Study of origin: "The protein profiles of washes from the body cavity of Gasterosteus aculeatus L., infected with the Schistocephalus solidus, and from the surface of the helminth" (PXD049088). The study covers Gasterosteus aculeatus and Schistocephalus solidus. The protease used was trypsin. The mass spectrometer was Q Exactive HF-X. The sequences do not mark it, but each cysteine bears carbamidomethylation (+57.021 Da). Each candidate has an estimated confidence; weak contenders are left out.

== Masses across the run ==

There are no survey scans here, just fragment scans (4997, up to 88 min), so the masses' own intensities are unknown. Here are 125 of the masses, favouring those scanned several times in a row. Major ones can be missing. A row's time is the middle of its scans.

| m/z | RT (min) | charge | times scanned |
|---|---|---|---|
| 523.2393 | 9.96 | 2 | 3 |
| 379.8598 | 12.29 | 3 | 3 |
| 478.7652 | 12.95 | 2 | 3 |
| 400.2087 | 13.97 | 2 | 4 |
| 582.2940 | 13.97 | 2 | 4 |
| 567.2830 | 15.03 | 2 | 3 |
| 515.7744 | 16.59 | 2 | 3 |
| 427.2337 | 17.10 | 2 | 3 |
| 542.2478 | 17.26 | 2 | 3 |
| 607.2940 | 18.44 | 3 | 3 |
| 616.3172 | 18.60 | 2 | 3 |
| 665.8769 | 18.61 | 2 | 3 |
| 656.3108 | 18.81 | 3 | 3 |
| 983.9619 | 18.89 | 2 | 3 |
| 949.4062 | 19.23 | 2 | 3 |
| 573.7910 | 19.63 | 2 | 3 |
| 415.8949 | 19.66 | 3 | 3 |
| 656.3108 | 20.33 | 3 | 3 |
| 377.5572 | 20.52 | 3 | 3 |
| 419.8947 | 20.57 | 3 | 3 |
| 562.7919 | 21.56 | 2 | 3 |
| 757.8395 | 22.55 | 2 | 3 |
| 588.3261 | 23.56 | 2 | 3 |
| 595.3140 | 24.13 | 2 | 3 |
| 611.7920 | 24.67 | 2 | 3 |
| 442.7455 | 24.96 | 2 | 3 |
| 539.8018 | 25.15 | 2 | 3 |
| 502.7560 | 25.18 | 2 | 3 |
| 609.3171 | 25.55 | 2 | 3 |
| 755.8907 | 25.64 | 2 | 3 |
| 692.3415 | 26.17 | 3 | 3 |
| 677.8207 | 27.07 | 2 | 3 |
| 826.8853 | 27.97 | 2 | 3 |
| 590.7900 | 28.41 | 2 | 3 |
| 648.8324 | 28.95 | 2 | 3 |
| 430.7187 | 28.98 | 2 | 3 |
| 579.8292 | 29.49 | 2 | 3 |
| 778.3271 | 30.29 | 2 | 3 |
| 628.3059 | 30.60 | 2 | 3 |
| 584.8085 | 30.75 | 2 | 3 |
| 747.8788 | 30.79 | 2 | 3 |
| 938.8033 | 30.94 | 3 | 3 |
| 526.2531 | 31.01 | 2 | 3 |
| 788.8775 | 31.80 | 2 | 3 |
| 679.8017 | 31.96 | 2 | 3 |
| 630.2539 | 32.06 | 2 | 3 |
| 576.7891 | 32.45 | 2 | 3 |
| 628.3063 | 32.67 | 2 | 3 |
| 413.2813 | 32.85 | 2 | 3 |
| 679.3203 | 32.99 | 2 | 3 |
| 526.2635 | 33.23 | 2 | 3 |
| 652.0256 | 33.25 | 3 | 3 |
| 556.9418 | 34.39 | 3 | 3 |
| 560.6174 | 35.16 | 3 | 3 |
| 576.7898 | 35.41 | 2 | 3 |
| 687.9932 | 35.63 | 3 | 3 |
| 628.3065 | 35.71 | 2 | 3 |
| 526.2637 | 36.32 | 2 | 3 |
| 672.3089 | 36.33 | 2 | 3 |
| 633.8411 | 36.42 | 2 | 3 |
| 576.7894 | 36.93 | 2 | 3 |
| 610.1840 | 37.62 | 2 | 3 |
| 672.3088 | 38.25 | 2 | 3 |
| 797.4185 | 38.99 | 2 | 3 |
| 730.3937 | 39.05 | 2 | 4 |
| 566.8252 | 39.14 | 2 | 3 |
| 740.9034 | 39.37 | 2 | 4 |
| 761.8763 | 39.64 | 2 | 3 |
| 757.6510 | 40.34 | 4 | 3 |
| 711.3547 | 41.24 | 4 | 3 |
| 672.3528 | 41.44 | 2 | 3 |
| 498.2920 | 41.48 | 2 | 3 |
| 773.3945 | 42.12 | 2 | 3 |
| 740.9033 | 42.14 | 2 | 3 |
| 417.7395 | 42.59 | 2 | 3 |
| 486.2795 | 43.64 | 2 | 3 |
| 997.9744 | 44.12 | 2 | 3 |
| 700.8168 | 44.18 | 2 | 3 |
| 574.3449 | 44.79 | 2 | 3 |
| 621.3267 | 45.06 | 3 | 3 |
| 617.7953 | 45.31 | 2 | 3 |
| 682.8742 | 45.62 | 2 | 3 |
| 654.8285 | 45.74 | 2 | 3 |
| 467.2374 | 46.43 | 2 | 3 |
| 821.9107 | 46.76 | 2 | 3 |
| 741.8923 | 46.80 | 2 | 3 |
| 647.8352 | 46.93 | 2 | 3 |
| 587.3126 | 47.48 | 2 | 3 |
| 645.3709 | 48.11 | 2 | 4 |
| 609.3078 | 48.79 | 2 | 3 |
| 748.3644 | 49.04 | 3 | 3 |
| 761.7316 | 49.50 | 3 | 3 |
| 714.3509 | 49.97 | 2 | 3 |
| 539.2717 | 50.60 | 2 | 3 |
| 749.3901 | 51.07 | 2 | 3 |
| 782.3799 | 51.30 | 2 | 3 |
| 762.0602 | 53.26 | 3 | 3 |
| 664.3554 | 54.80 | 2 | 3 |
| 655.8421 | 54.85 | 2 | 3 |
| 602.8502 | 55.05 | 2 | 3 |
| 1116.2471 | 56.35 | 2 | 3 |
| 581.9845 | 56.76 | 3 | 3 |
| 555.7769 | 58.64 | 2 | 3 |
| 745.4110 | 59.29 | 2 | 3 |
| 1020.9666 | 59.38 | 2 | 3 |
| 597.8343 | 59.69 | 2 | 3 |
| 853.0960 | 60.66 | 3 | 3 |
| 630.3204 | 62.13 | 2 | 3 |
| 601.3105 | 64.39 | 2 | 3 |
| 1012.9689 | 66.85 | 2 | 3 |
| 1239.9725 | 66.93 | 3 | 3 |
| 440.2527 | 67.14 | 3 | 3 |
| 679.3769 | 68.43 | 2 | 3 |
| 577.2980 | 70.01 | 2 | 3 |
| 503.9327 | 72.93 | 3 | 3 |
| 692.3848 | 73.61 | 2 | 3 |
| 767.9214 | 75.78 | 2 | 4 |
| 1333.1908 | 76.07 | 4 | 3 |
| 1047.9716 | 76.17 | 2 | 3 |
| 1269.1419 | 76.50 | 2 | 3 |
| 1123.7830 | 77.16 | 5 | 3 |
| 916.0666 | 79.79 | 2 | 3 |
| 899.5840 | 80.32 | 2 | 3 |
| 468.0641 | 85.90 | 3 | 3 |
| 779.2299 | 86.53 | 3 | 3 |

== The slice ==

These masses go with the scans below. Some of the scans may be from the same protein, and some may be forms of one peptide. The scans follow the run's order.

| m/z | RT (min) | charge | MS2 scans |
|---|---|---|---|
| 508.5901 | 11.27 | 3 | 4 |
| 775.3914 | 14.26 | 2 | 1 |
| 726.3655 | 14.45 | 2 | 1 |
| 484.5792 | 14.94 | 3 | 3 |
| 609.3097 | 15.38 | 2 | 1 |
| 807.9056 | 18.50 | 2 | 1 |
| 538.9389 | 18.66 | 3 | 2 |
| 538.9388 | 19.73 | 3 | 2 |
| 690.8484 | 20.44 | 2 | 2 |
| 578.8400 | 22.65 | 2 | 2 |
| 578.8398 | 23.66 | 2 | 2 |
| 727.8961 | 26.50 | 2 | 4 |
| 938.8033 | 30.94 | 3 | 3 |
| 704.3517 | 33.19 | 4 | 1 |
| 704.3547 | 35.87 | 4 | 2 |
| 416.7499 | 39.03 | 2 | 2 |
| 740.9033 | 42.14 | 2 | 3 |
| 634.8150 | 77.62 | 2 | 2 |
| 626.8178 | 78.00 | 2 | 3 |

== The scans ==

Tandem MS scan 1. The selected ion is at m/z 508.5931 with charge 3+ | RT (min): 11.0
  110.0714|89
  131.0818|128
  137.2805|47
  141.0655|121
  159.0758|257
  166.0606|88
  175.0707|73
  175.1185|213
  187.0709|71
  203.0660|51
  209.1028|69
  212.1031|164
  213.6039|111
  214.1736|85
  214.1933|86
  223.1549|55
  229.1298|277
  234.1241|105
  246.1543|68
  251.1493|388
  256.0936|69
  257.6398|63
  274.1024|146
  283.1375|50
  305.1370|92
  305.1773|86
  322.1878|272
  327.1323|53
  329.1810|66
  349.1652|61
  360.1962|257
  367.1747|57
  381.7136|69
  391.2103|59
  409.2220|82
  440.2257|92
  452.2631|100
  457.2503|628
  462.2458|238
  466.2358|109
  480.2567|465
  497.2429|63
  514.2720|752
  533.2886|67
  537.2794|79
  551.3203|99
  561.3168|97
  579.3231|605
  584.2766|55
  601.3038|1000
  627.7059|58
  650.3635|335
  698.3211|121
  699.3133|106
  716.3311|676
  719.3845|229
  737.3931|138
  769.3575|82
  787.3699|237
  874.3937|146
Suggested sequence: LHASAVASADSGPNAR (0.90)
Matched peaks:
  110.0714|89 (immonium H)
  131.0818|128 (int AS-CO)
  137.2805|47 (?)
  141.0655|121 (int AS-H2O)
  159.0758|257 (int AS)
  166.0606|88 (?)
  175.0707|73 (int DS-CO)
  175.1185|213 (y1)
  187.0709|71 (int AD)
  203.0660|51 (int DS)
  209.1028|69 (int HA)
  212.1031|164 (int PN)
  213.6039|111 (?)
  214.1736|85 (?)
  214.1933|86 (?)
  223.1549|55 (a2)
  229.1298|277 (y4^2)
  234.1241|105 (?)
  246.1543|68 (y2)
  251.1493|388 (b2)
  256.0936|69 (int SAD-H2O)
  257.6398|63 (y5^2)
  274.1024|146 (int SAD)
  283.1375|50 (int PNA)
  305.1370|92 (?)
  305.1773|86 (?)
  322.1878|272 (b3)
  327.1323|53 (?)
  329.1810|66 (int ASAV)
  349.1652|61 (?)
  360.1962|257 (y3)
  367.1747|57 (int HASA)
  381.7136|69 (?)
  391.2103|59 (b4-H2O)
  409.2220|82 (b4)
  440.2257|92 (y4-NH3)
  452.2631|100 (a5)
  457.2503|628 (y4)
  462.2458|238 (b5-H2O)
  466.2358|109 (?)
  480.2567|465 (b5)
  497.2429|63 (y5-NH3)
  514.2720|752 (y5)
  533.2886|67 (?)
  537.2794|79 (?)
  551.3203|99 (?)
  561.3168|97 (b6-H2O)
  579.3231|605 (b6)
  584.2766|55 (y6-NH3)
  601.3038|1000 (y6)
  627.7059|58 (?)
  650.3635|335 (b7)
  698.3211|121 (y7-H2O)
  699.3133|106 (y7-NH3)
  716.3311|676 (y7)
  719.3845|229 (b8-H2O)
  737.3931|138 (b8)
  769.3575|82 (y8-H2O)
  787.3699|237 (y8)
  874.3937|146 (y9)

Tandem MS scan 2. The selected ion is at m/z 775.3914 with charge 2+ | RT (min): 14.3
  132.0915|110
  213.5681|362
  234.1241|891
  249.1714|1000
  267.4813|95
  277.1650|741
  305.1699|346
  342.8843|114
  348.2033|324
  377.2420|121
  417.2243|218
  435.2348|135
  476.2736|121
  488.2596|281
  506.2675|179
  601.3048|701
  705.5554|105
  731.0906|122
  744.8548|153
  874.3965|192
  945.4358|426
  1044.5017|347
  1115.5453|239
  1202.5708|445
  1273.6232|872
Suggested sequence: [+26.0157]-LHASAVASADSGPNAR (0.40)
Matched peaks:
  132.0915|110 (?)
  213.5681|362 (?)
  234.1241|891 (?)
  249.1714|1000 (a2)
  267.4813|95 (?)
  277.1650|741 (b2)
  305.1699|346 (?)
  342.8843|114 (?)
  348.2033|324 (b3)
  377.2420|121 (?)
  417.2243|218 (b4-H2O)
  435.2348|135 (b4)
  476.2736|121 (?)
  488.2596|281 (b5-H2O)
  506.2675|179 (b5)
  601.3048|701 (y6)
  705.5554|105 (?)
  731.0906|122 (?)
  744.8548|153 (?)
  874.3965|192 (y9)
  945.4358|426 (y10)
  1044.5017|347 (y11)
  1115.5453|239 (y12)
  1202.5708|445 (y13)
  1273.6232|872 (y14)

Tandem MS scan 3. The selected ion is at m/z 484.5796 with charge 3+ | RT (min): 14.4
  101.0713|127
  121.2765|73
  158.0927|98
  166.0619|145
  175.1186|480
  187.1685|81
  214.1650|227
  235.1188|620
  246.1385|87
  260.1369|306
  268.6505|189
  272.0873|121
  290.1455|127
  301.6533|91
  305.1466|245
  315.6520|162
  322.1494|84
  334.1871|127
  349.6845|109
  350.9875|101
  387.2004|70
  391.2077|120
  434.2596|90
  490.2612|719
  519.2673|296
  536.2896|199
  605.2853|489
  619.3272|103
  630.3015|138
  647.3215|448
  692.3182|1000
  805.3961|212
Suggested sequence: PHVGQQLSDSIDR (0.99)
Matched peaks:
  101.0713|127 (immonium Q)
  121.2765|73 (?)
  158.0927|98 (y1-NH3)
  166.0619|145 (?)
  175.1186|480 (y1)
  187.1685|81 (?)
  214.1650|227 (?)
  235.1188|620 (b2)
  246.1385|87 (?)
  260.1369|306 (b5^2)
  268.6505|189 (?)
  272.0873|121 (?)
  290.1455|127 (y2)
  301.6533|91 (?)
  305.1466|245 (?)
  315.6520|162 (b6-NH3^2)
  322.1494|84 (?)
  334.1871|127 (b3)
  349.6845|109 (?)
  350.9875|101 (?)
  387.2004|70 (?)
  391.2077|120 (b4)
  434.2596|90 (?)
  490.2612|719 (y4)
  519.2673|296 (b5)
  536.2896|199 (?)
  605.2853|489 (y5)
  619.3272|103 (a6)
  630.3015|138 (b6-NH3)
  647.3215|448 (b6)
  692.3182|1000 (y6)
  805.3961|212 (y7)

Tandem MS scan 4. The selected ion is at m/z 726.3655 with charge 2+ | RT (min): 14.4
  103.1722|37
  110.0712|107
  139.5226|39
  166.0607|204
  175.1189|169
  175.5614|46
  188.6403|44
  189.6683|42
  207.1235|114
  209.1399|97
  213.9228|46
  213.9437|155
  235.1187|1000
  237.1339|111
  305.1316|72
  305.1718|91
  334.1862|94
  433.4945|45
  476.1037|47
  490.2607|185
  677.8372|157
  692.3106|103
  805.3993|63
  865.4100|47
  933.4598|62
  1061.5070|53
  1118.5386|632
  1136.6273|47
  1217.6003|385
The same neutral mass as scan 3, at another charge and at about the same time. Recurring here: scan 3's b2, b3, y1, y4, y6 and y7.
Suggested sequence: PHVGQQLSDSIDR (0.99)
Matched peaks:
  103.1722|37 (?)
  110.0712|107 (immonium H)
  139.5226|39 (?)
  166.0607|204 (?)
  175.1189|169 (y1)
  175.5614|46 (?)
  188.6403|44 (?)
  189.6683|42 (?)
  207.1235|114 (a2)
  209.1399|97 (int HV-CO)
  213.9228|46 (?)
  213.9437|155 (?)
  235.1187|1000 (b2)
  237.1339|111 (int HV)
  305.1316|72 (?)
  305.1718|91 (?)
  334.1862|94 (b3)
  433.4945|45 (?)
  476.1037|47 (?)
  490.2607|185 (y4)
  677.8372|157 (y12^2)
  692.3106|103 (y6)
  805.3993|63 (y7)
  865.4100|47 (?)
  933.4598|62 (y8)
  1061.5070|53 (y9)
  1118.5386|632 (y10)
  1136.6273|47 (?)
  1217.6003|385 (y11)

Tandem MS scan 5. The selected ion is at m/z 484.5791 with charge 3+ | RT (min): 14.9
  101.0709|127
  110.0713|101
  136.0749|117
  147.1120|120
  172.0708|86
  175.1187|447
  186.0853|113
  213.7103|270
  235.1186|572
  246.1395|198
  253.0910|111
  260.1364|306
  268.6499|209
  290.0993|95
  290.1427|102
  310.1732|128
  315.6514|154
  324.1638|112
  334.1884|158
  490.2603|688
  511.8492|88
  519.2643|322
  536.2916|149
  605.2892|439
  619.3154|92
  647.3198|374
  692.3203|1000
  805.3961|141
Same neutral mass as scan 4, at another charge and at about the same time. Shared peaks include that scan's b2, b3, y1, y4, y6 and y7.
Suggested sequence: PHVGQQLSDSIDR (0.99)
Matched peaks:
  101.0709|127 (immonium Q)
  110.0713|101 (immonium H)
  136.0749|117 (?)
  147.1120|120 (?)
  172.0708|86 (?)
  175.1187|447 (y1)
  186.0853|113 (int GQ)
  213.7103|270 (?)
  235.1186|572 (b2)
  246.1395|198 (?)
  253.0910|111 (?)
  260.1364|306 (b5^2)
  268.6499|209 (?)
  290.0993|95 (int SDS)
  290.1427|102 (y2)
  310.1732|128 (?)
  315.6514|154 (b6-NH3^2)
  324.1638|112 (b6^2)
  334.1884|158 (b3)
  490.2603|688 (y4)
  511.8492|88 (?)
  519.2643|322 (b5)
  536.2916|149 (?)
  605.2892|439 (y5)
  619.3154|92 (?)
  647.3198|374 (b6)
  692.3203|1000 (y6)
  805.3961|141 (y7)

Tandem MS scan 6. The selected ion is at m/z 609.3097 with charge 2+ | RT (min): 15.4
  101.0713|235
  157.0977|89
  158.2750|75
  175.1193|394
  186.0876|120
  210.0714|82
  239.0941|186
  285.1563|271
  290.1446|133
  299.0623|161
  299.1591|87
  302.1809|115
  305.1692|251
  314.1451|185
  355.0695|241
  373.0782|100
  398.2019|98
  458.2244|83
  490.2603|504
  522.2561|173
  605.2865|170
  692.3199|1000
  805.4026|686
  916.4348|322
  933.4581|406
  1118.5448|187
Against scan 5, this peptide measures about 234.11 Da lighter. Shared peaks include scan 5's y1, y2, y4, y5, y6 and y7. Shifted by that mass: scan 5's b5 to 285.1563 (b3 here).
Suggested sequence: VGQQLSDSIDR (0.99)
Matched peaks:
  101.0713|235 (immonium Q)
  157.0977|89 (b2)
  158.2750|75 (?)
  175.1193|394 (y1)
  186.0876|120 (int GQ)
  210.0714|82 (?)
  239.0941|186 (?)
  285.1563|271 (b3)
  290.1446|133 (y2)
  299.0623|161 (?)
  299.1591|87 (?)
  302.1809|115 (?)
  305.1692|251 (?)
  314.1451|185 (int GQQ)
  355.0695|241 (?)
  373.0782|100 (?)
  398.2019|98 (?)
  458.2244|83 (y8-H2O^2)
  490.2603|504 (y4)
  522.2561|173 (y9-H2O^2)
  605.2865|170 (y5)
  692.3199|1000 (y6)
  805.4026|686 (y7)
  916.4348|322 (y8-NH3)
  933.4581|406 (y8)
  1118.5448|187 (y10)

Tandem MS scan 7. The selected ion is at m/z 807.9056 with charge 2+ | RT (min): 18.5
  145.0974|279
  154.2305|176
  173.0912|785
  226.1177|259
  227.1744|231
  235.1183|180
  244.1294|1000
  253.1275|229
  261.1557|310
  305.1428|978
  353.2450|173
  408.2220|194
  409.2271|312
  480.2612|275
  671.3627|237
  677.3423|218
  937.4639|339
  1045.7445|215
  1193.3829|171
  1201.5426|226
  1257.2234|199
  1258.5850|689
Suggested sequence: TAALGTYEHYVRPH (0.99)
Matched peaks:
  145.0974|279 (a2)
  154.2305|176 (?)
  173.0912|785 (b2)
  226.1177|259 (b3-H2O)
  227.1744|231 (?)
  235.1183|180 (y2-H2O)
  244.1294|1000 (b3)
  253.1275|229 (y2)
  261.1557|310 (?)
  305.1428|978 (?)
  353.2450|173 (?)
  408.2220|194 (?)
  409.2271|312 (y3)
  480.2612|275 (?)
  671.3627|237 (y5)
  677.3423|218 (y11-H2O^2)
  937.4639|339 (y7)
  1045.7445|215 (?)
  1193.3829|171 (?)
  1201.5426|226 (?)
  1257.2234|199 (?)
  1258.5850|689 (y10)

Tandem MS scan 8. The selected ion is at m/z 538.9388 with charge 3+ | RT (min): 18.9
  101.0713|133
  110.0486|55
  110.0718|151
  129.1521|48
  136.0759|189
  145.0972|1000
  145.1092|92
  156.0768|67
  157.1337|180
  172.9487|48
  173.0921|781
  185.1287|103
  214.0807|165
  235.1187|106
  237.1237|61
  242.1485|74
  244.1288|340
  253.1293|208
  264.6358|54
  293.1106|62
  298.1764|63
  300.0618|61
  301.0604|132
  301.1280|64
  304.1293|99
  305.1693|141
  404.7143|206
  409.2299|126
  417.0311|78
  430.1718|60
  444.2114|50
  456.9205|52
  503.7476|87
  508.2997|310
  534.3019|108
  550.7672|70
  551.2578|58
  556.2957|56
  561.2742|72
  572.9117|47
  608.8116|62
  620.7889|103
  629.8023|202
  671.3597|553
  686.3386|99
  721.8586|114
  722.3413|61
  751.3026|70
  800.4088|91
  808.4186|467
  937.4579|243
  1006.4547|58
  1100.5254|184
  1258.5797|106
Same neutral mass as scan 7, at another charge and at about the same time. Recurring here: that scan's b2, b3, y2, y3, y5, y7 and y10.
Suggested sequence: TAALGTYEHYVRPH (0.99)
Matched peaks:
  101.0713|133 (?)
  110.0486|55 (?)
  110.0718|151 (immonium H)
  129.1521|48 (?)
  136.0759|189 (immonium Y)
  145.0972|1000 (a2)
  145.1092|92 (?)
  156.0768|67 (y1)
  157.1337|180 (int AL-CO)
  172.9487|48 (?)
  173.0921|781 (b2)
  185.1287|103 (int AL)
  214.0807|165 (?)
  235.1187|106 (y2-H2O)
  237.1237|61 (?)
  242.1485|74 (int ALG)
  244.1288|340 (b3)
  253.1293|208 (y2)
  264.6358|54 (?)
  293.1106|62 (int YE)
  298.1764|63 (?)
  300.0618|61 (?)
  301.0604|132 (?)
  301.1280|64 (int HY)
  304.1293|99 (?)
  305.1693|141 (?)
  404.7143|206 (y6^2)
  409.2299|126 (y3)
  417.0311|78 (?)
  430.1718|60 (int YEH)
  444.2114|50 (?)
  456.9205|52 (?)
  503.7476|87 (?)
  508.2997|310 (y4)
  534.3019|108 (?)
  550.7672|70 (y8^2)
  551.2578|58 (?)
  556.2957|56 (int HYVR)
  561.2742|72 (?)
  572.9117|47 (?)
  608.8116|62 (?)
  620.7889|103 (y10-H2O^2)
  629.8023|202 (y10^2)
  671.3597|553 (y5)
  686.3386|99 (y11^2)
  721.8586|114 (y12^2)
  722.3413|61 (?)
  751.3026|70 (?)
  800.4088|91 (?)
  808.4186|467 (y6)
  937.4579|243 (y7)
  1006.4547|58 (?)
  1100.5254|184 (y8)
  1258.5797|106 (y10)

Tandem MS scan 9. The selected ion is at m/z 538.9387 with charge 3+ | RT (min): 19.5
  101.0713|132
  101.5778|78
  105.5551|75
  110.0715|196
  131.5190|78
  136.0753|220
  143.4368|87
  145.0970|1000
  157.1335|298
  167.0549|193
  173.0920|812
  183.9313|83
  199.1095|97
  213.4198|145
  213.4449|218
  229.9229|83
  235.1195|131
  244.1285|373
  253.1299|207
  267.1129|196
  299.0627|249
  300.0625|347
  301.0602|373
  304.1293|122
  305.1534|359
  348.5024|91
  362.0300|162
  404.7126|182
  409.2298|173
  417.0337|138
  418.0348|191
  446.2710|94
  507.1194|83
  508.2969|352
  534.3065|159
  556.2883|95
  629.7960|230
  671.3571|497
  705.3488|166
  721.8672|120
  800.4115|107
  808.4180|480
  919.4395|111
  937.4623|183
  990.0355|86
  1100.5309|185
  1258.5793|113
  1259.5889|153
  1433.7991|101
Same precursor as scan 8. Recurring here: that scan's y5, y6, y6^2, y7, y8, y10, y10^2 and y12^2.
Suggested sequence: TAALGTYEHYVRPH (0.99)
Matched peaks:
  101.0713|132 (?)
  101.5778|78 (?)
  105.5551|75 (?)
  110.0715|196 (immonium H)
  131.5190|78 (?)
  136.0753|220 (immonium Y)
  143.4368|87 (?)
  145.0970|1000 (a2)
  157.1335|298 (?)
  167.0549|193 (?)
  173.0920|812 (b2)
  183.9313|83 (?)
  199.1095|97 (?)
  213.4198|145 (?)
  213.4449|218 (?)
  229.9229|83 (?)
  235.1195|131 (y2-H2O)
  244.1285|373 (b3)
  253.1299|207 (y2)
  267.1129|196 (?)
  299.0627|249 (?)
  300.0625|347 (?)
  301.0602|373 (?)
  304.1293|122 (?)
  305.1534|359 (?)
  348.5024|91 (?)
  362.0300|162 (?)
  404.7126|182 (y6^2)
  409.2298|173 (y3)
  417.0337|138 (?)
  418.0348|191 (?)
  446.2710|94 (?)
  507.1194|83 (?)
  508.2969|352 (y4)
  534.3065|159 (?)
  556.2883|95 (?)
  629.7960|230 (y10^2)
  671.3571|497 (y5)
  705.3488|166 (?)
  721.8672|120 (y12^2)
  800.4115|107 (?)
  808.4180|480 (y6)
  919.4395|111 (y7-H2O)
  937.4623|183 (y7)
  990.0355|86 (?)
  1100.5309|185 (y8)
  1258.5793|113 (y10)
  1259.5889|153 (y10 isotope)
  1433.7991|101 (?)

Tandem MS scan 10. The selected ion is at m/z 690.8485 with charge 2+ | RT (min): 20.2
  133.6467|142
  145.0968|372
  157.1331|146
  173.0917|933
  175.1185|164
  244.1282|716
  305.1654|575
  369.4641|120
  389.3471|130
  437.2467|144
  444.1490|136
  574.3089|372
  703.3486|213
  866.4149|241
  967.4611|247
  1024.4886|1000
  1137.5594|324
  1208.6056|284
Compared with scan 9, this peptide measures about 234.11 Da lighter. Recurring here: that scan's b2 and b3. Moved by the same mass: scan 9's y3 to 175.1185 (y1 here), y5 to 437.2467 (y3 here), y6 to 574.3089 (y4 here), y7 to 703.3486 (y5 here), y8 to 866.4149 (y6 here).
Suggested sequence: TAALGTYEHYVR (0.99)
Matched peaks:
  133.6467|142 (?)
  145.0968|372 (a2)
  157.1331|146 (?)
  173.0917|933 (b2)
  175.1185|164 (y1)
  244.1282|716 (b3)
  305.1654|575 (?)
  369.4641|120 (?)
  389.3471|130 (?)
  437.2467|144 (y3)
  444.1490|136 (?)
  574.3089|372 (y4)
  703.3486|213 (y5)
  866.4149|241 (y6)
  967.4611|247 (y7)
  1024.4886|1000 (y8)
  1137.5594|324 (y9)
  1208.6056|284 (y10)

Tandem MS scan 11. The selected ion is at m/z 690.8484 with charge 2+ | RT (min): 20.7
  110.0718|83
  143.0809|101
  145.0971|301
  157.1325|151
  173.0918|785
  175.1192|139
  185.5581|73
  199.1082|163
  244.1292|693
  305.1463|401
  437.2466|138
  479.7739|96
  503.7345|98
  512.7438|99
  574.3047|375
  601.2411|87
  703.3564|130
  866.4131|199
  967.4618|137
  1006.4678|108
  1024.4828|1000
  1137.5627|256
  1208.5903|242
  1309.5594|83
Same precursor as scan 10. Shared peaks include that scan's y3, y4, y5, y6, y7, y8, y9 and y10.
Suggested sequence: TAALGTYEHYVR (0.99)
Matched peaks:
  110.0718|83 (immonium H)
  143.0809|101 (int AA)
  145.0971|301 (a2)
  157.1325|151 (?)
  173.0918|785 (b2)
  175.1192|139 (y1)
  185.5581|73 (?)
  199.1082|163 (?)
  244.1292|693 (b3)
  305.1463|401 (?)
  437.2466|138 (y3)
  479.7739|96 (?)
  503.7345|98 (y8-H2O^2)
  512.7438|99 (y8^2)
  574.3047|375 (y4)
  601.2411|87 (?)
  703.3564|130 (y5)
  866.4131|199 (y6)
  967.4618|137 (y7)
  1006.4678|108 (y8-H2O)
  1024.4828|1000 (y8)
  1137.5627|256 (y9)
  1208.5903|242 (y10)
  1309.5594|83 (?)

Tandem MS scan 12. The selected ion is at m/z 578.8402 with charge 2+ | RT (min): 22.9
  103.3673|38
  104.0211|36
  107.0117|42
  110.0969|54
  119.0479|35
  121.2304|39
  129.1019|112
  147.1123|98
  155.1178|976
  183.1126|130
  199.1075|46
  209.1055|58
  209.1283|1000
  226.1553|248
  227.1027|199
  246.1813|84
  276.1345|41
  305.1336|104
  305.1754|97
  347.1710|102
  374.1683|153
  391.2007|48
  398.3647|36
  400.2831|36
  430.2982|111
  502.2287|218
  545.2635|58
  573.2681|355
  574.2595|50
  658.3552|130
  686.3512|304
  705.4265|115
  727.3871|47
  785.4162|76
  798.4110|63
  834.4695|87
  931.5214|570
Suggested sequence: [+26.0157]-AKPEFQALVK (0.80)
Matched peaks:
  103.3673|38 (?)
  104.0211|36 (?)
  107.0117|42 (?)
  110.0969|54 (?)
  119.0479|35 (?)
  121.2304|39 (?)
  129.1019|112 (y1-H2O)
  147.1123|98 (y1)
  155.1178|976 (?)
  183.1126|130 (?)
  199.1075|46 (int PE-CO)
  209.1055|58 (?)
  209.1283|1000 (b2-NH3)
  226.1553|248 (b2)
  227.1027|199 (int PE)
  246.1813|84 (y2)
  276.1345|41 (int FQ)
  305.1336|104 (?)
  305.1754|97 (?)
  347.1710|102 (int FQA)
  374.1683|153 (int PEF)
  391.2007|48 (b7-NH3^2)
  398.3647|36 (?)
  400.2831|36 (?)
  430.2982|111 (y4)
  502.2287|218 (int PEFQ)
  545.2635|58 (?)
  573.2681|355 (int PEFQA)
  574.2595|50 (?)
  658.3552|130 (?)
  686.3512|304 (int PEFQAL)
  705.4265|115 (y6)
  727.3871|47 (?)
  785.4162|76 (?)
  798.4110|63 (b7)
  834.4695|87 (y7)
  931.5214|570 (y8)

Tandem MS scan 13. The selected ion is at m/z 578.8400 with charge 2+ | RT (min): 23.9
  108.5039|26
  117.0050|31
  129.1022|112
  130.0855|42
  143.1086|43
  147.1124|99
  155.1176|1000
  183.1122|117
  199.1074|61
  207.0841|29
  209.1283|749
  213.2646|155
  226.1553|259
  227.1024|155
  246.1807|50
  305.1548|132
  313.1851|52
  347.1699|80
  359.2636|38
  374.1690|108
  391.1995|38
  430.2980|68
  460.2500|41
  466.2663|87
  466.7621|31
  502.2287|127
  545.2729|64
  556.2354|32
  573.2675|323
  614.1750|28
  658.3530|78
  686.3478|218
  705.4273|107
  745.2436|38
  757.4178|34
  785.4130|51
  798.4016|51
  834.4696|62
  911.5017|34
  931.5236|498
Suggested sequence: [+26.0157]-AKPEFQALVK (0.80)
Matched peaks:
  108.5039|26 (?)
  117.0050|31 (?)
  129.1022|112 (y1-H2O)
  130.0855|42 (y1-NH3)
  143.1086|43 (?)
  147.1124|99 (y1)
  155.1176|1000 (?)
  183.1122|117 (?)
  199.1074|61 (int PE-CO)
  207.0841|29 (?)
  209.1283|749 (b2-NH3)
  213.2646|155 (?)
  226.1553|259 (b2)
  227.1024|155 (int PE)
  246.1807|50 (y2)
  305.1548|132 (?)
  313.1851|52 (int QAL)
  347.1699|80 (int FQA)
  359.2636|38 (y3)
  374.1690|108 (int PEF)
  391.1995|38 (b7-NH3^2)
  430.2980|68 (y4)
  460.2500|41 (?)
  466.2663|87 (y8^2)
  466.7621|31 (?)
  502.2287|127 (int PEFQ)
  545.2729|64 (?)
  556.2354|32 (?)
  573.2675|323 (int PEFQA)
  614.1750|28 (?)
  658.3530|78 (?)
  686.3478|218 (int PEFQAL)
  705.4273|107 (y6)
  745.2436|38 (?)
  757.4178|34 (?)
  785.4130|51 (?)
  798.4016|51 (?)
  834.4696|62 (y7)
  911.5017|34 (b8)
  931.5236|498 (y8)

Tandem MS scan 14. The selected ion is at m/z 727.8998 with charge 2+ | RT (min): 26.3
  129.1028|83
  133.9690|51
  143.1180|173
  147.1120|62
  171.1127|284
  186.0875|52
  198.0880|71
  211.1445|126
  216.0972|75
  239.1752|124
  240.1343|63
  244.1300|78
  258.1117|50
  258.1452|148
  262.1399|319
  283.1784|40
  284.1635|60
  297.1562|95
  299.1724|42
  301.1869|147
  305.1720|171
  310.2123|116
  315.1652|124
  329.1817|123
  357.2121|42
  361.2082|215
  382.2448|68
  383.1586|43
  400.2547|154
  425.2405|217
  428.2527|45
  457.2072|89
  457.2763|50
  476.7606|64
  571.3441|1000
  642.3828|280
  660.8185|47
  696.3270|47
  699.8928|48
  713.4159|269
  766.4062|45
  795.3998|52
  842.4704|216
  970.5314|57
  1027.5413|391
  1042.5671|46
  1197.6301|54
Suggested sequence: VASGLGQEAAPLVDK (0.90)
Matched peaks:
  129.1028|83 (y1-H2O)
  133.9690|51 (?)
  143.1180|173 (a2)
  147.1120|62 (y1)
  171.1127|284 (b2)
  186.0875|52 (int GQ)
  198.0880|71 (int ASG-H2O)
  211.1445|126 (int PL)
  216.0972|75 (int ASG)
  239.1752|124 (?)
  240.1343|63 (b3-H2O)
  244.1300|78 (y2-H2O)
  258.1117|50 (?)
  258.1452|148 (b3)
  262.1399|319 (y2)
  283.1784|40 (?)
  284.1635|60 (?)
  297.1562|95 (b4-H2O)
  299.1724|42 (int LGQ)
  301.1869|147 (?)
  305.1720|171 (?)
  310.2123|116 (int PLV)
  315.1652|124 (b4)
  329.1817|123 (int ASGL)
  357.2121|42 (y7^2)
  361.2082|215 (y3)
  382.2448|68 (?)
  383.1586|43 (?)
  400.2547|154 (a5)
  425.2405|217 (int PLVD)
  428.2527|45 (b5)
  457.2072|89 (?)
  457.2763|50 (?)
  476.7606|64 (y9-H2O^2)
  571.3441|1000 (y5)
  642.3828|280 (y6)
  660.8185|47 (?)
  696.3270|47 (?)
  699.8928|48 (?)
  713.4159|269 (y7)
  766.4062|45 (?)
  795.3998|52 (b9-H2O)
  842.4704|216 (y8)
  970.5314|57 (y9)
  1027.5413|391 (y10)
  1042.5671|46 (?)
  1197.6301|54 (y12)

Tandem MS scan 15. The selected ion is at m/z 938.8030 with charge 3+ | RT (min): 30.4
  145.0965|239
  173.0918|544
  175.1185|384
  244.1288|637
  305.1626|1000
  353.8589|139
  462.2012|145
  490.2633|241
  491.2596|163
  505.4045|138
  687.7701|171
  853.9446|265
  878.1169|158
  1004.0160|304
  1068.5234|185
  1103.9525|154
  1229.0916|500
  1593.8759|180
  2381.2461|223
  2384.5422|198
Suggested sequence: TAALGTYEHYVRPHVGQQLSDSIDR with an M+1 precursor (0.90)
Matched peaks:
  145.0965|239 (a2)
  173.0918|544 (b2)
  175.1185|384 (y1)
  244.1288|637 (b3)
  305.1626|1000 (?)
  353.8589|139 (?)
  462.2012|145 (?)
  490.2633|241 (y4)
  491.2596|163 (?)
  505.4045|138 (?)
  687.7701|171 (?)
  853.9446|265 (y15^2)
  878.1169|158 (?)
  1004.0160|304 (y17^2)
  1068.5234|185 (y18^2)
  1103.9525|154 (?)
  1229.0916|500 (y21^2)
  1593.8759|180 (?)
  2381.2461|223 (?)
  2384.5422|198 (?)

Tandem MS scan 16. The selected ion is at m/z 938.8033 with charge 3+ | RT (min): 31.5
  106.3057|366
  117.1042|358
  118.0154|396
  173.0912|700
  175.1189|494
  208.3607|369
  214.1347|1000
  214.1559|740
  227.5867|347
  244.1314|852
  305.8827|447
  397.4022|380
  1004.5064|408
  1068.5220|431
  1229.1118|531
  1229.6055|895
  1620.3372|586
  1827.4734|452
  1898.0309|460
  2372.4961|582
Suggested sequence: TAALGTYEHYVRPHVGQQLSDSIDR with an M+1 precursor (0.60)
Matched peaks:
  106.3057|366 (?)
  117.1042|358 (?)
  118.0154|396 (?)
  173.0912|700 (b2)
  175.1189|494 (y1)
  208.3607|369 (?)
  214.1347|1000 (?)
  214.1559|740 (?)
  227.5867|347 (?)
  244.1314|852 (b3)
  305.8827|447 (?)
  397.4022|380 (?)
  1004.5064|408 (?)
  1068.5220|431 (y18^2)
  1229.1118|531 (y21^2)
  1229.6055|895 (y21^2 isotope)
  1620.3372|586 (?)
  1827.4734|452 (?)
  1898.0309|460 (?)
  2372.4961|582 (?)

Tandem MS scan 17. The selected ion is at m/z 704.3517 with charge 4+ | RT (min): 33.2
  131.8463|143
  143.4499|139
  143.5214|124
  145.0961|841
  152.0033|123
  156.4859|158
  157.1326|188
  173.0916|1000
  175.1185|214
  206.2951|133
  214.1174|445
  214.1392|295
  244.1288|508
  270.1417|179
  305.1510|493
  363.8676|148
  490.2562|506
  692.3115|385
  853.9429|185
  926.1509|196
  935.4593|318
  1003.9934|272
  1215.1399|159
Suggested sequence: TAALGTYEHYVRPHVGQQLSDSIDR with an M+1 precursor (0.75) / TAALGTYEHYVRPHVGQQ[+0.9840]LSDSIDR (0.05) / TAALGTYEHYVRPHVGQ[+0.9840]QLSDSIDR (0.05)
Matched peaks for the leading candidate:
  131.8463|143 (?)
  143.4499|139 (?)
  143.5214|124 (?)
  145.0961|841 (a2)
  152.0033|123 (?)
  156.4859|158 (?)
  157.1326|188 (?)
  173.0916|1000 (b2)
  175.1185|214 (y1)
  206.2951|133 (?)
  214.1174|445 (?)
  214.1392|295 (?)
  244.1288|508 (b3)
  270.1417|179 (?)
  305.1510|493 (?)
  363.8676|148 (?)
  490.2562|506 (y4)
  692.3115|385 (y6)
  853.9429|185 (y15^2)
  926.1509|196 (?)
  935.4593|318 (y16^2)
  1003.9934|272 (y17^2)
  1215.1399|159 (?)

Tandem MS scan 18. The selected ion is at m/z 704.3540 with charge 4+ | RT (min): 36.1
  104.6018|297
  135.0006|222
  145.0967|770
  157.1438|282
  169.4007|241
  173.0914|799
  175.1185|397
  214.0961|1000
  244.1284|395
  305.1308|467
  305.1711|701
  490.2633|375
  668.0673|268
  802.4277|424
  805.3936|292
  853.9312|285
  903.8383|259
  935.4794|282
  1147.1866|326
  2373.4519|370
Suggested sequence: TAALGTYEHYVRPHVGQQLSDSIDR with an M+1 precursor (0.90)
Matched peaks:
  104.6018|297 (?)
  135.0006|222 (?)
  145.0967|770 (a2)
  157.1438|282 (?)
  169.4007|241 (?)
  173.0914|799 (b2)
  175.1185|397 (y1)
  214.0961|1000 (?)
  244.1284|395 (b3)
  305.1308|467 (?)
  305.1711|701 (?)
  490.2633|375 (y4)
  668.0673|268 (?)
  802.4277|424 (?)
  805.3936|292 (?)
  853.9312|285 (?)
  903.8383|259 (?)
  935.4794|282 (y16^2)
  1147.1866|326 (?)
  2373.4519|370 (?)

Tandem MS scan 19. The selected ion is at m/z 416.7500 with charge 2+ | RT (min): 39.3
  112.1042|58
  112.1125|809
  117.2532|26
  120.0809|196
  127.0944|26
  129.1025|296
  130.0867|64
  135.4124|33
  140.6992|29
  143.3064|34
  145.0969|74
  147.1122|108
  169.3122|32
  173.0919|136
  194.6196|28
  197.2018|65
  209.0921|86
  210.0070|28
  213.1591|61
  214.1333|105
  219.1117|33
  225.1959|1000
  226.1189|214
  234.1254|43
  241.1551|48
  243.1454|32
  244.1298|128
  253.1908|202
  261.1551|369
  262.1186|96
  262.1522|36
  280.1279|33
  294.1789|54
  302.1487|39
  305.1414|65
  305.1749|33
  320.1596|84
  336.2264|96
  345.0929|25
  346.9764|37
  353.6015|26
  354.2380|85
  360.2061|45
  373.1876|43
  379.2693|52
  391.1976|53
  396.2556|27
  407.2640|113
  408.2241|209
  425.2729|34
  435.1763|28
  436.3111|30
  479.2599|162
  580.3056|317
Suggested sequence: [+26.0157]-LLTAFNK (0.90)
Matched peaks:
  112.1042|58 (?)
  112.1125|809 (a1)
  117.2532|26 (?)
  120.0809|196 (immonium F)
  127.0944|26 (?)
  129.1025|296 (y1-H2O)
  130.0867|64 (y1-NH3)
  135.4124|33 (?)
  140.6992|29 (?)
  143.3064|34 (?)
  145.0969|74 (int TA-CO)
  147.1122|108 (y1)
  169.3122|32 (?)
  173.0919|136 (int TA)
  194.6196|28 (?)
  197.2018|65 (?)
  209.0921|86 (?)
  210.0070|28 (?)
  213.1591|61 (?)
  214.1333|105 (?)
  219.1117|33 (int AF)
  225.1959|1000 (a2)
  226.1189|214 (?)
  234.1254|43 (int FN-CO)
  241.1551|48 (?)
  243.1454|32 (y2-H2O)
  244.1298|128 (y2-NH3)
  253.1908|202 (b2)
  261.1551|369 (y2)
  262.1186|96 (int FN)
  262.1522|36 (?)
  280.1279|33 (?)
  294.1789|54 (?)
  302.1487|39 (int TAF-H2O)
  305.1414|65 (?)
  305.1749|33 (?)
  320.1596|84 (int TAF)
  336.2264|96 (b3-H2O)
  345.0929|25 (?)
  346.9764|37 (?)
  353.6015|26 (?)
  354.2380|85 (b3)
  360.2061|45 (?)
  373.1876|43 (?)
  379.2693|52 (?)
  391.1976|53 (y3-NH3)
  396.2556|27 (?)
  407.2640|113 (b4-H2O)
  408.2241|209 (y3)
  425.2729|34 (b4)
  435.1763|28 (?)
  436.3111|30 (?)
  479.2599|162 (y4)
  580.3056|317 (y5)

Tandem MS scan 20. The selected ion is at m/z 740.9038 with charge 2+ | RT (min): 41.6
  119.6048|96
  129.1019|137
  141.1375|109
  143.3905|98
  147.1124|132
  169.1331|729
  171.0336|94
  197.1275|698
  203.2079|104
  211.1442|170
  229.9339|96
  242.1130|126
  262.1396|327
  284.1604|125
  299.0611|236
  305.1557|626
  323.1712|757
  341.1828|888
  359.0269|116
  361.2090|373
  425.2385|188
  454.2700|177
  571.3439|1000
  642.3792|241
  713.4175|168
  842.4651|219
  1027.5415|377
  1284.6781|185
Compared with scan 14, this peptide measures about 26.01 Da heavier. Shared peaks include scan 14's y1, y2, y3, y5, y6, y7, y8 and y10. Moved by the same mass: that scan's b2 to 197.1275, b3 to 284.1604, b4 to 341.1828, b5 to 454.2700.
Suggested sequence: [+26.0157]-VASGLGQEAAPLVDK (0.90)
Matched peaks:
  119.6048|96 (?)
  129.1019|137 (y1-H2O)
  141.1375|109 (?)
  143.3905|98 (?)
  147.1124|132 (y1)
  169.1331|729 (a2)
  171.0336|94 (?)
  197.1275|698 (b2)
  203.2079|104 (?)
  211.1442|170 (int PL)
  229.9339|96 (?)
  242.1130|126 (?)
  262.1396|327 (y2)
  284.1604|125 (b3)
  299.0611|236 (?)
  305.1557|626 (?)
  323.1712|757 (b4-H2O)
  341.1828|888 (b4)
  359.0269|116 (?)
  361.2090|373 (y3)
  425.2385|188 (int PLVD)
  454.2700|177 (b5)
  571.3439|1000 (y5)
  642.3792|241 (y6)
  713.4175|168 (y7)
  842.4651|219 (y8)
  1027.5415|377 (y10)
  1284.6781|185 (y13)

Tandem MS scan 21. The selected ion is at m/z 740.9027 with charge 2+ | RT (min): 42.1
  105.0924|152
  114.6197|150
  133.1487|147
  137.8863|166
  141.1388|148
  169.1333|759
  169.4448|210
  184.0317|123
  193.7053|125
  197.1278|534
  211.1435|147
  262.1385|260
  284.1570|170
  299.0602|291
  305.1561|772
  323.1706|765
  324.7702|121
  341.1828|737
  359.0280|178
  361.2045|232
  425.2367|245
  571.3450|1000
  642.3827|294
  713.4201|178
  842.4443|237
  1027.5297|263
The same precursor as scan 20. Shared peaks include that scan's b3, b4, y2, y3, y5, y6, y7 and y10.
Suggested sequence: [+26.0157]-VASGLGQEAAPLVDK (0.90)
Matched peaks:
  105.0924|152 (?)
  114.6197|150 (?)
  133.1487|147 (?)
  137.8863|166 (?)
  141.1388|148 (?)
  169.1333|759 (a2)
  169.4448|210 (?)
  184.0317|123 (?)
  193.7053|125 (?)
  197.1278|534 (b2)
  211.1435|147 (int PL)
  262.1385|260 (y2)
  284.1570|170 (b3)
  299.0602|291 (?)
  305.1561|772 (?)
  323.1706|765 (b4-H2O)
  324.7702|121 (?)
  341.1828|737 (b4)
  359.0280|178 (?)
  361.2045|232 (y3)
  425.2367|245 (int PLVD)
  571.3450|1000 (y5)
  642.3827|294 (y6)
  713.4201|178 (y7)
  842.4443|237 (?)
  1027.5297|263 (y10)

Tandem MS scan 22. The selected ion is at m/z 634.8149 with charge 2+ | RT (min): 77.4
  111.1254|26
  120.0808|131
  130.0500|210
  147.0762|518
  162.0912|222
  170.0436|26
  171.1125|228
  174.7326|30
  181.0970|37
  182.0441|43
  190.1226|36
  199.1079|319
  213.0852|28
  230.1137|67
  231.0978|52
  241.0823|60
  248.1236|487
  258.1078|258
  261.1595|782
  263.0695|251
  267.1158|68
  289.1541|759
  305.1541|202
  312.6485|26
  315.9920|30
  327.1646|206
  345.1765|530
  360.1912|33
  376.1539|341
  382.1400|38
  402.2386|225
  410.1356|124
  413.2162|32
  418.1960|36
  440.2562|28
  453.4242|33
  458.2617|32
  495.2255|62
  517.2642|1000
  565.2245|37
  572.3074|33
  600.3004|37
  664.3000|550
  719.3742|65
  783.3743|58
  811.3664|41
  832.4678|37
Suggested sequence: [+26.0157]-VYLDM[+15.9949]FLPTQ (0.90)
Matched peaks:
  111.1254|26 (?)
  120.0808|131 (immonium F)
  130.0500|210 (y1-NH3)
  147.0762|518 (y1)
  162.0912|222 (?)
  170.0436|26 (?)
  171.1125|228 (int PT-CO)
  174.7326|30 (?)
  181.0970|37 (int PT-H2O)
  182.0441|43 (?)
  190.1226|36 (?)
  199.1079|319 (int PT)
  213.0852|28 (?)
  230.1137|67 (y2-H2O)
  231.0978|52 (y2-NH3)
  241.0823|60 (?)
  248.1236|487 (y2)
  258.1078|258 (?)
  261.1595|782 (a2)
  263.0695|251 (int DM[+15.9949])
  267.1158|68 (?)
  289.1541|759 (b2)
  305.1541|202 (?)
  312.6485|26 (?)
  315.9920|30 (?)
  327.1646|206 (y3-H2O)
  345.1765|530 (y3)
  360.1912|33 (?)
  376.1539|341 (int LDM[+15.9949])
  382.1400|38 (?)
  402.2386|225 (b3)
  410.1356|124 (int DM[+15.9949]F)
  413.2162|32 (?)
  418.1960|36 (?)
  440.2562|28 (?)
  453.4242|33 (?)
  458.2617|32 (y4)
  495.2255|62 (?)
  517.2642|1000 (b4)
  565.2245|37 (?)
  572.3074|33 (?)
  600.3004|37 (b5-CH4SO)
  664.3000|550 (b5)
  719.3742|65 (?)
  783.3743|58 (a6)
  811.3664|41 (b6)
  832.4678|37 (?)

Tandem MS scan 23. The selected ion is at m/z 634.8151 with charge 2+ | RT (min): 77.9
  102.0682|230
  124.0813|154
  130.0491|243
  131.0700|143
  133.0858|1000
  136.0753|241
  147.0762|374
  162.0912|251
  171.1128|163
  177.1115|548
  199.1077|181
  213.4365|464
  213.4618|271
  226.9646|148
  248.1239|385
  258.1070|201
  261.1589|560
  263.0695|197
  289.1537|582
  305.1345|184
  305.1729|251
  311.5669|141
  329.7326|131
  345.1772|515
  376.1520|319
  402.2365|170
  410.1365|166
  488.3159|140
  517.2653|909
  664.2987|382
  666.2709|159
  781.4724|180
The same precursor as scan 22. Shared peaks include scan 22's b2, b3, b4, b5, y1, y2 and y3.
Suggested sequence: [+26.0157]-VYLDM[+15.9949]FLPTQ (0.90)
Matched peaks:
  102.0682|230 (?)
  124.0813|154 (?)
  130.0491|243 (y1-NH3)
  131.0700|143 (?)
  133.0858|1000 (?)
  136.0753|241 (immonium Y)
  147.0762|374 (y1)
  162.0912|251 (?)
  171.1128|163 (int PT-CO)
  177.1115|548 (?)
  199.1077|181 (int PT)
  213.4365|464 (?)
  213.4618|271 (?)
  226.9646|148 (?)
  248.1239|385 (y2)
  258.1070|201 (?)
  261.1589|560 (a2)
  263.0695|197 (int DM[+15.9949])
  289.1537|582 (b2)
  305.1345|184 (?)
  305.1729|251 (?)
  311.5669|141 (?)
  329.7326|131 (?)
  345.1772|515 (y3)
  376.1520|319 (int LDM[+15.9949])
  402.2365|170 (b3)
  410.1365|166 (int DM[+15.9949]F)
  488.3159|140 (?)
  517.2653|909 (b4)
  664.2987|382 (b5)
  666.2709|159 (?)
  781.4724|180 (?)

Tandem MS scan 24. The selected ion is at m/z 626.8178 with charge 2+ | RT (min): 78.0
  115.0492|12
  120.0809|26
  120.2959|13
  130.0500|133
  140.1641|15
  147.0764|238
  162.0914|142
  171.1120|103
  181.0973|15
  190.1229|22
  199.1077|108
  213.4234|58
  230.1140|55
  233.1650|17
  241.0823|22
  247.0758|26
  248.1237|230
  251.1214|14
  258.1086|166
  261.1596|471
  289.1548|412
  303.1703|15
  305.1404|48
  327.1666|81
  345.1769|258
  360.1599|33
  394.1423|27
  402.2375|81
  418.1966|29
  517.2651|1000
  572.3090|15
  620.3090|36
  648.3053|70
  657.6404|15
Against scan 22, this peptide measures about 15.99 Da lighter. Recurring here: scan 22's b2, b3, b4, y1, y2 and y3. Shifted by that mass: that scan's b5 to 648.3053.
Suggested sequence: [+26.0157]-VYLDMFLPTQ (0.90)
Matched peaks:
  115.0492|12 (?)
  120.0809|26 (immonium F)
  120.2959|13 (?)
  130.0500|133 (y1-NH3)
  140.1641|15 (?)
  147.0764|238 (y1)
  162.0914|142 (?)
  171.1120|103 (int PT-CO)
  181.0973|15 (int PT-H2O)
  190.1229|22 (?)
  199.1077|108 (int PT)
  213.4234|58 (?)
  230.1140|55 (y2-H2O)
  233.1650|17 (?)
  241.0823|22 (?)
  247.0758|26 (int DM)
  248.1237|230 (y2)
  251.1214|14 (?)
  258.1086|166 (?)
  261.1596|471 (a2)
  289.1548|412 (b2)
  303.1703|15 (?)
  305.1404|48 (?)
  327.1666|81 (y3-H2O)
  345.1769|258 (y3)
  360.1599|33 (int LDM)
  394.1423|27 (int DMF)
  402.2375|81 (b3)
  418.1966|29 (?)
  517.2651|1000 (b4)
  572.3090|15 (?)
  620.3090|36 (a5)
  648.3053|70 (b5)
  657.6404|15 (?)

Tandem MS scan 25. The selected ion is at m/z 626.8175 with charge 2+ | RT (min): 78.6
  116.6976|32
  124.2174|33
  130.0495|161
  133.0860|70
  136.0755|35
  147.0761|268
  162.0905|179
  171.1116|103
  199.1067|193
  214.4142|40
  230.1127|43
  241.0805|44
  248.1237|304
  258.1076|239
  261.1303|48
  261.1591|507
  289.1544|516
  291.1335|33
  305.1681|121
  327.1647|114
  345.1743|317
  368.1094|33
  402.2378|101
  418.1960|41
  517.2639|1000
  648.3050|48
Same precursor as scan 24. The peaks in common include that scan's b2, b3, b4, b5, y1, y2 and y3.
Suggested sequence: [+26.0157]-VYLDMFLPTQ (0.90)
Matched peaks:
  116.6976|32 (?)
  124.2174|33 (?)
  130.0495|161 (y1-NH3)
  133.0860|70 (?)
  136.0755|35 (immonium Y)
  147.0761|268 (y1)
  162.0905|179 (?)
  171.1116|103 (int PT-CO)
  199.1067|193 (int PT)
  214.4142|40 (?)
  230.1127|43 (y2-H2O)
  241.0805|44 (?)
  248.1237|304 (y2)
  258.1076|239 (?)
  261.1303|48 (?)
  261.1591|507 (a2)
  289.1544|516 (b2)
  291.1335|33 (?)
  305.1681|121 (?)
  327.1647|114 (y3-H2O)
  345.1743|317 (y3)
  368.1094|33 (?)
  402.2378|101 (b3)
  418.1960|41 (?)
  517.2639|1000 (b4)
  648.3050|48 (b5)

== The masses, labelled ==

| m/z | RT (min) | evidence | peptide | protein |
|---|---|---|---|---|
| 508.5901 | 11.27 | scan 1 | LHASAVASADSGPNAR | Apolipoprotein A-II (A0AAQ4Q1C4) |
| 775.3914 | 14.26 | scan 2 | [+26.0157]-LHASAVASADSGPNAR (only a guess) | Apolipoprotein A-II (A0AAQ4Q1C4), if the peptide is right |
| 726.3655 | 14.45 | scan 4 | PHVGQQLSDSIDR | Apolipoprotein A-II (A0AAQ4Q1C4) |
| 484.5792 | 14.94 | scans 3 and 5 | PHVGQQLSDSIDR | Apolipoprotein A-II (A0AAQ4Q1C4) |
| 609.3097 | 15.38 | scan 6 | VGQQLSDSIDR | Apolipoprotein A-II (A0AAQ4Q1C4) |
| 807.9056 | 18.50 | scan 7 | TAALGTYEHYVRPH | Apolipoprotein A-II (A0AAQ4Q1C4) |
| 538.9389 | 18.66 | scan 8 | TAALGTYEHYVRPH | Apolipoprotein A-II (A0AAQ4Q1C4) |
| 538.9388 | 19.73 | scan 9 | TAALGTYEHYVRPH | Apolipoprotein A-II (A0AAQ4Q1C4) |
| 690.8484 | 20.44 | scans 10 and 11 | TAALGTYEHYVR | Apolipoprotein A-II (A0AAQ4Q1C4) |
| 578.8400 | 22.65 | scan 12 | [+26.0157]-AKPEFQALVK (uncertain) | Apolipoprotein A-II (A0AAQ4Q1C4), if the peptide is right |
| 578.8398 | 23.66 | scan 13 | [+26.0157]-AKPEFQALVK (uncertain) | Apolipoprotein A-II (A0AAQ4Q1C4), if the peptide is right |
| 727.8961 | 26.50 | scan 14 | VASGLGQEAAPLVDK | Apolipoprotein A-II (A0AAQ4Q1C4) |
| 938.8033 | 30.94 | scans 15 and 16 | TAALGTYEHYVRPHVGQQLSDSIDR with an M+1 precursor | Apolipoprotein A-II (A0AAQ4Q1C4) |
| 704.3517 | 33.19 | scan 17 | TAALGTYEHYVRPHVGQQLSDSIDR with an M+1 precursor (uncertain) | Apolipoprotein A-II (A0AAQ4Q1C4) |
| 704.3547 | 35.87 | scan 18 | TAALGTYEHYVRPHVGQQLSDSIDR with an M+1 precursor | Apolipoprotein A-II (A0AAQ4Q1C4) |
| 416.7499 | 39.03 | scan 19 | [+26.0157]-LLTAFNK | Apolipoprotein A-II (A0AAQ4Q1C4) |
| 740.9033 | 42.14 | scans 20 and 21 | [+26.0157]-VASGLGQEAAPLVDK | Apolipoprotein A-II (A0AAQ4Q1C4) |
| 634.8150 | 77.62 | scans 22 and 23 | [+26.0157]-VYLDM[+15.9949]FLPTQ | Apolipoprotein A-II (A0AAQ4Q1C4) |
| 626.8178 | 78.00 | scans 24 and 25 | [+26.0157]-VYLDMFLPTQ | Apolipoprotein A-II (A0AAQ4Q1C4) |

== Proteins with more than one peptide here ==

- Scans 1, 3, 4, 5, 6, 7, 8, 9, 10, 11, 14, 15, 17, 18, 19, 20, 21, 22, 23, 24 and 25: 9 peptides of Apolipoprotein A-II (A0AAQ4Q1C4). These scans cover residues 108-130, 148-162, 165-189 and 192-201 of its 201 residues. Scans 2, 12, 13 and 16 may belong here too.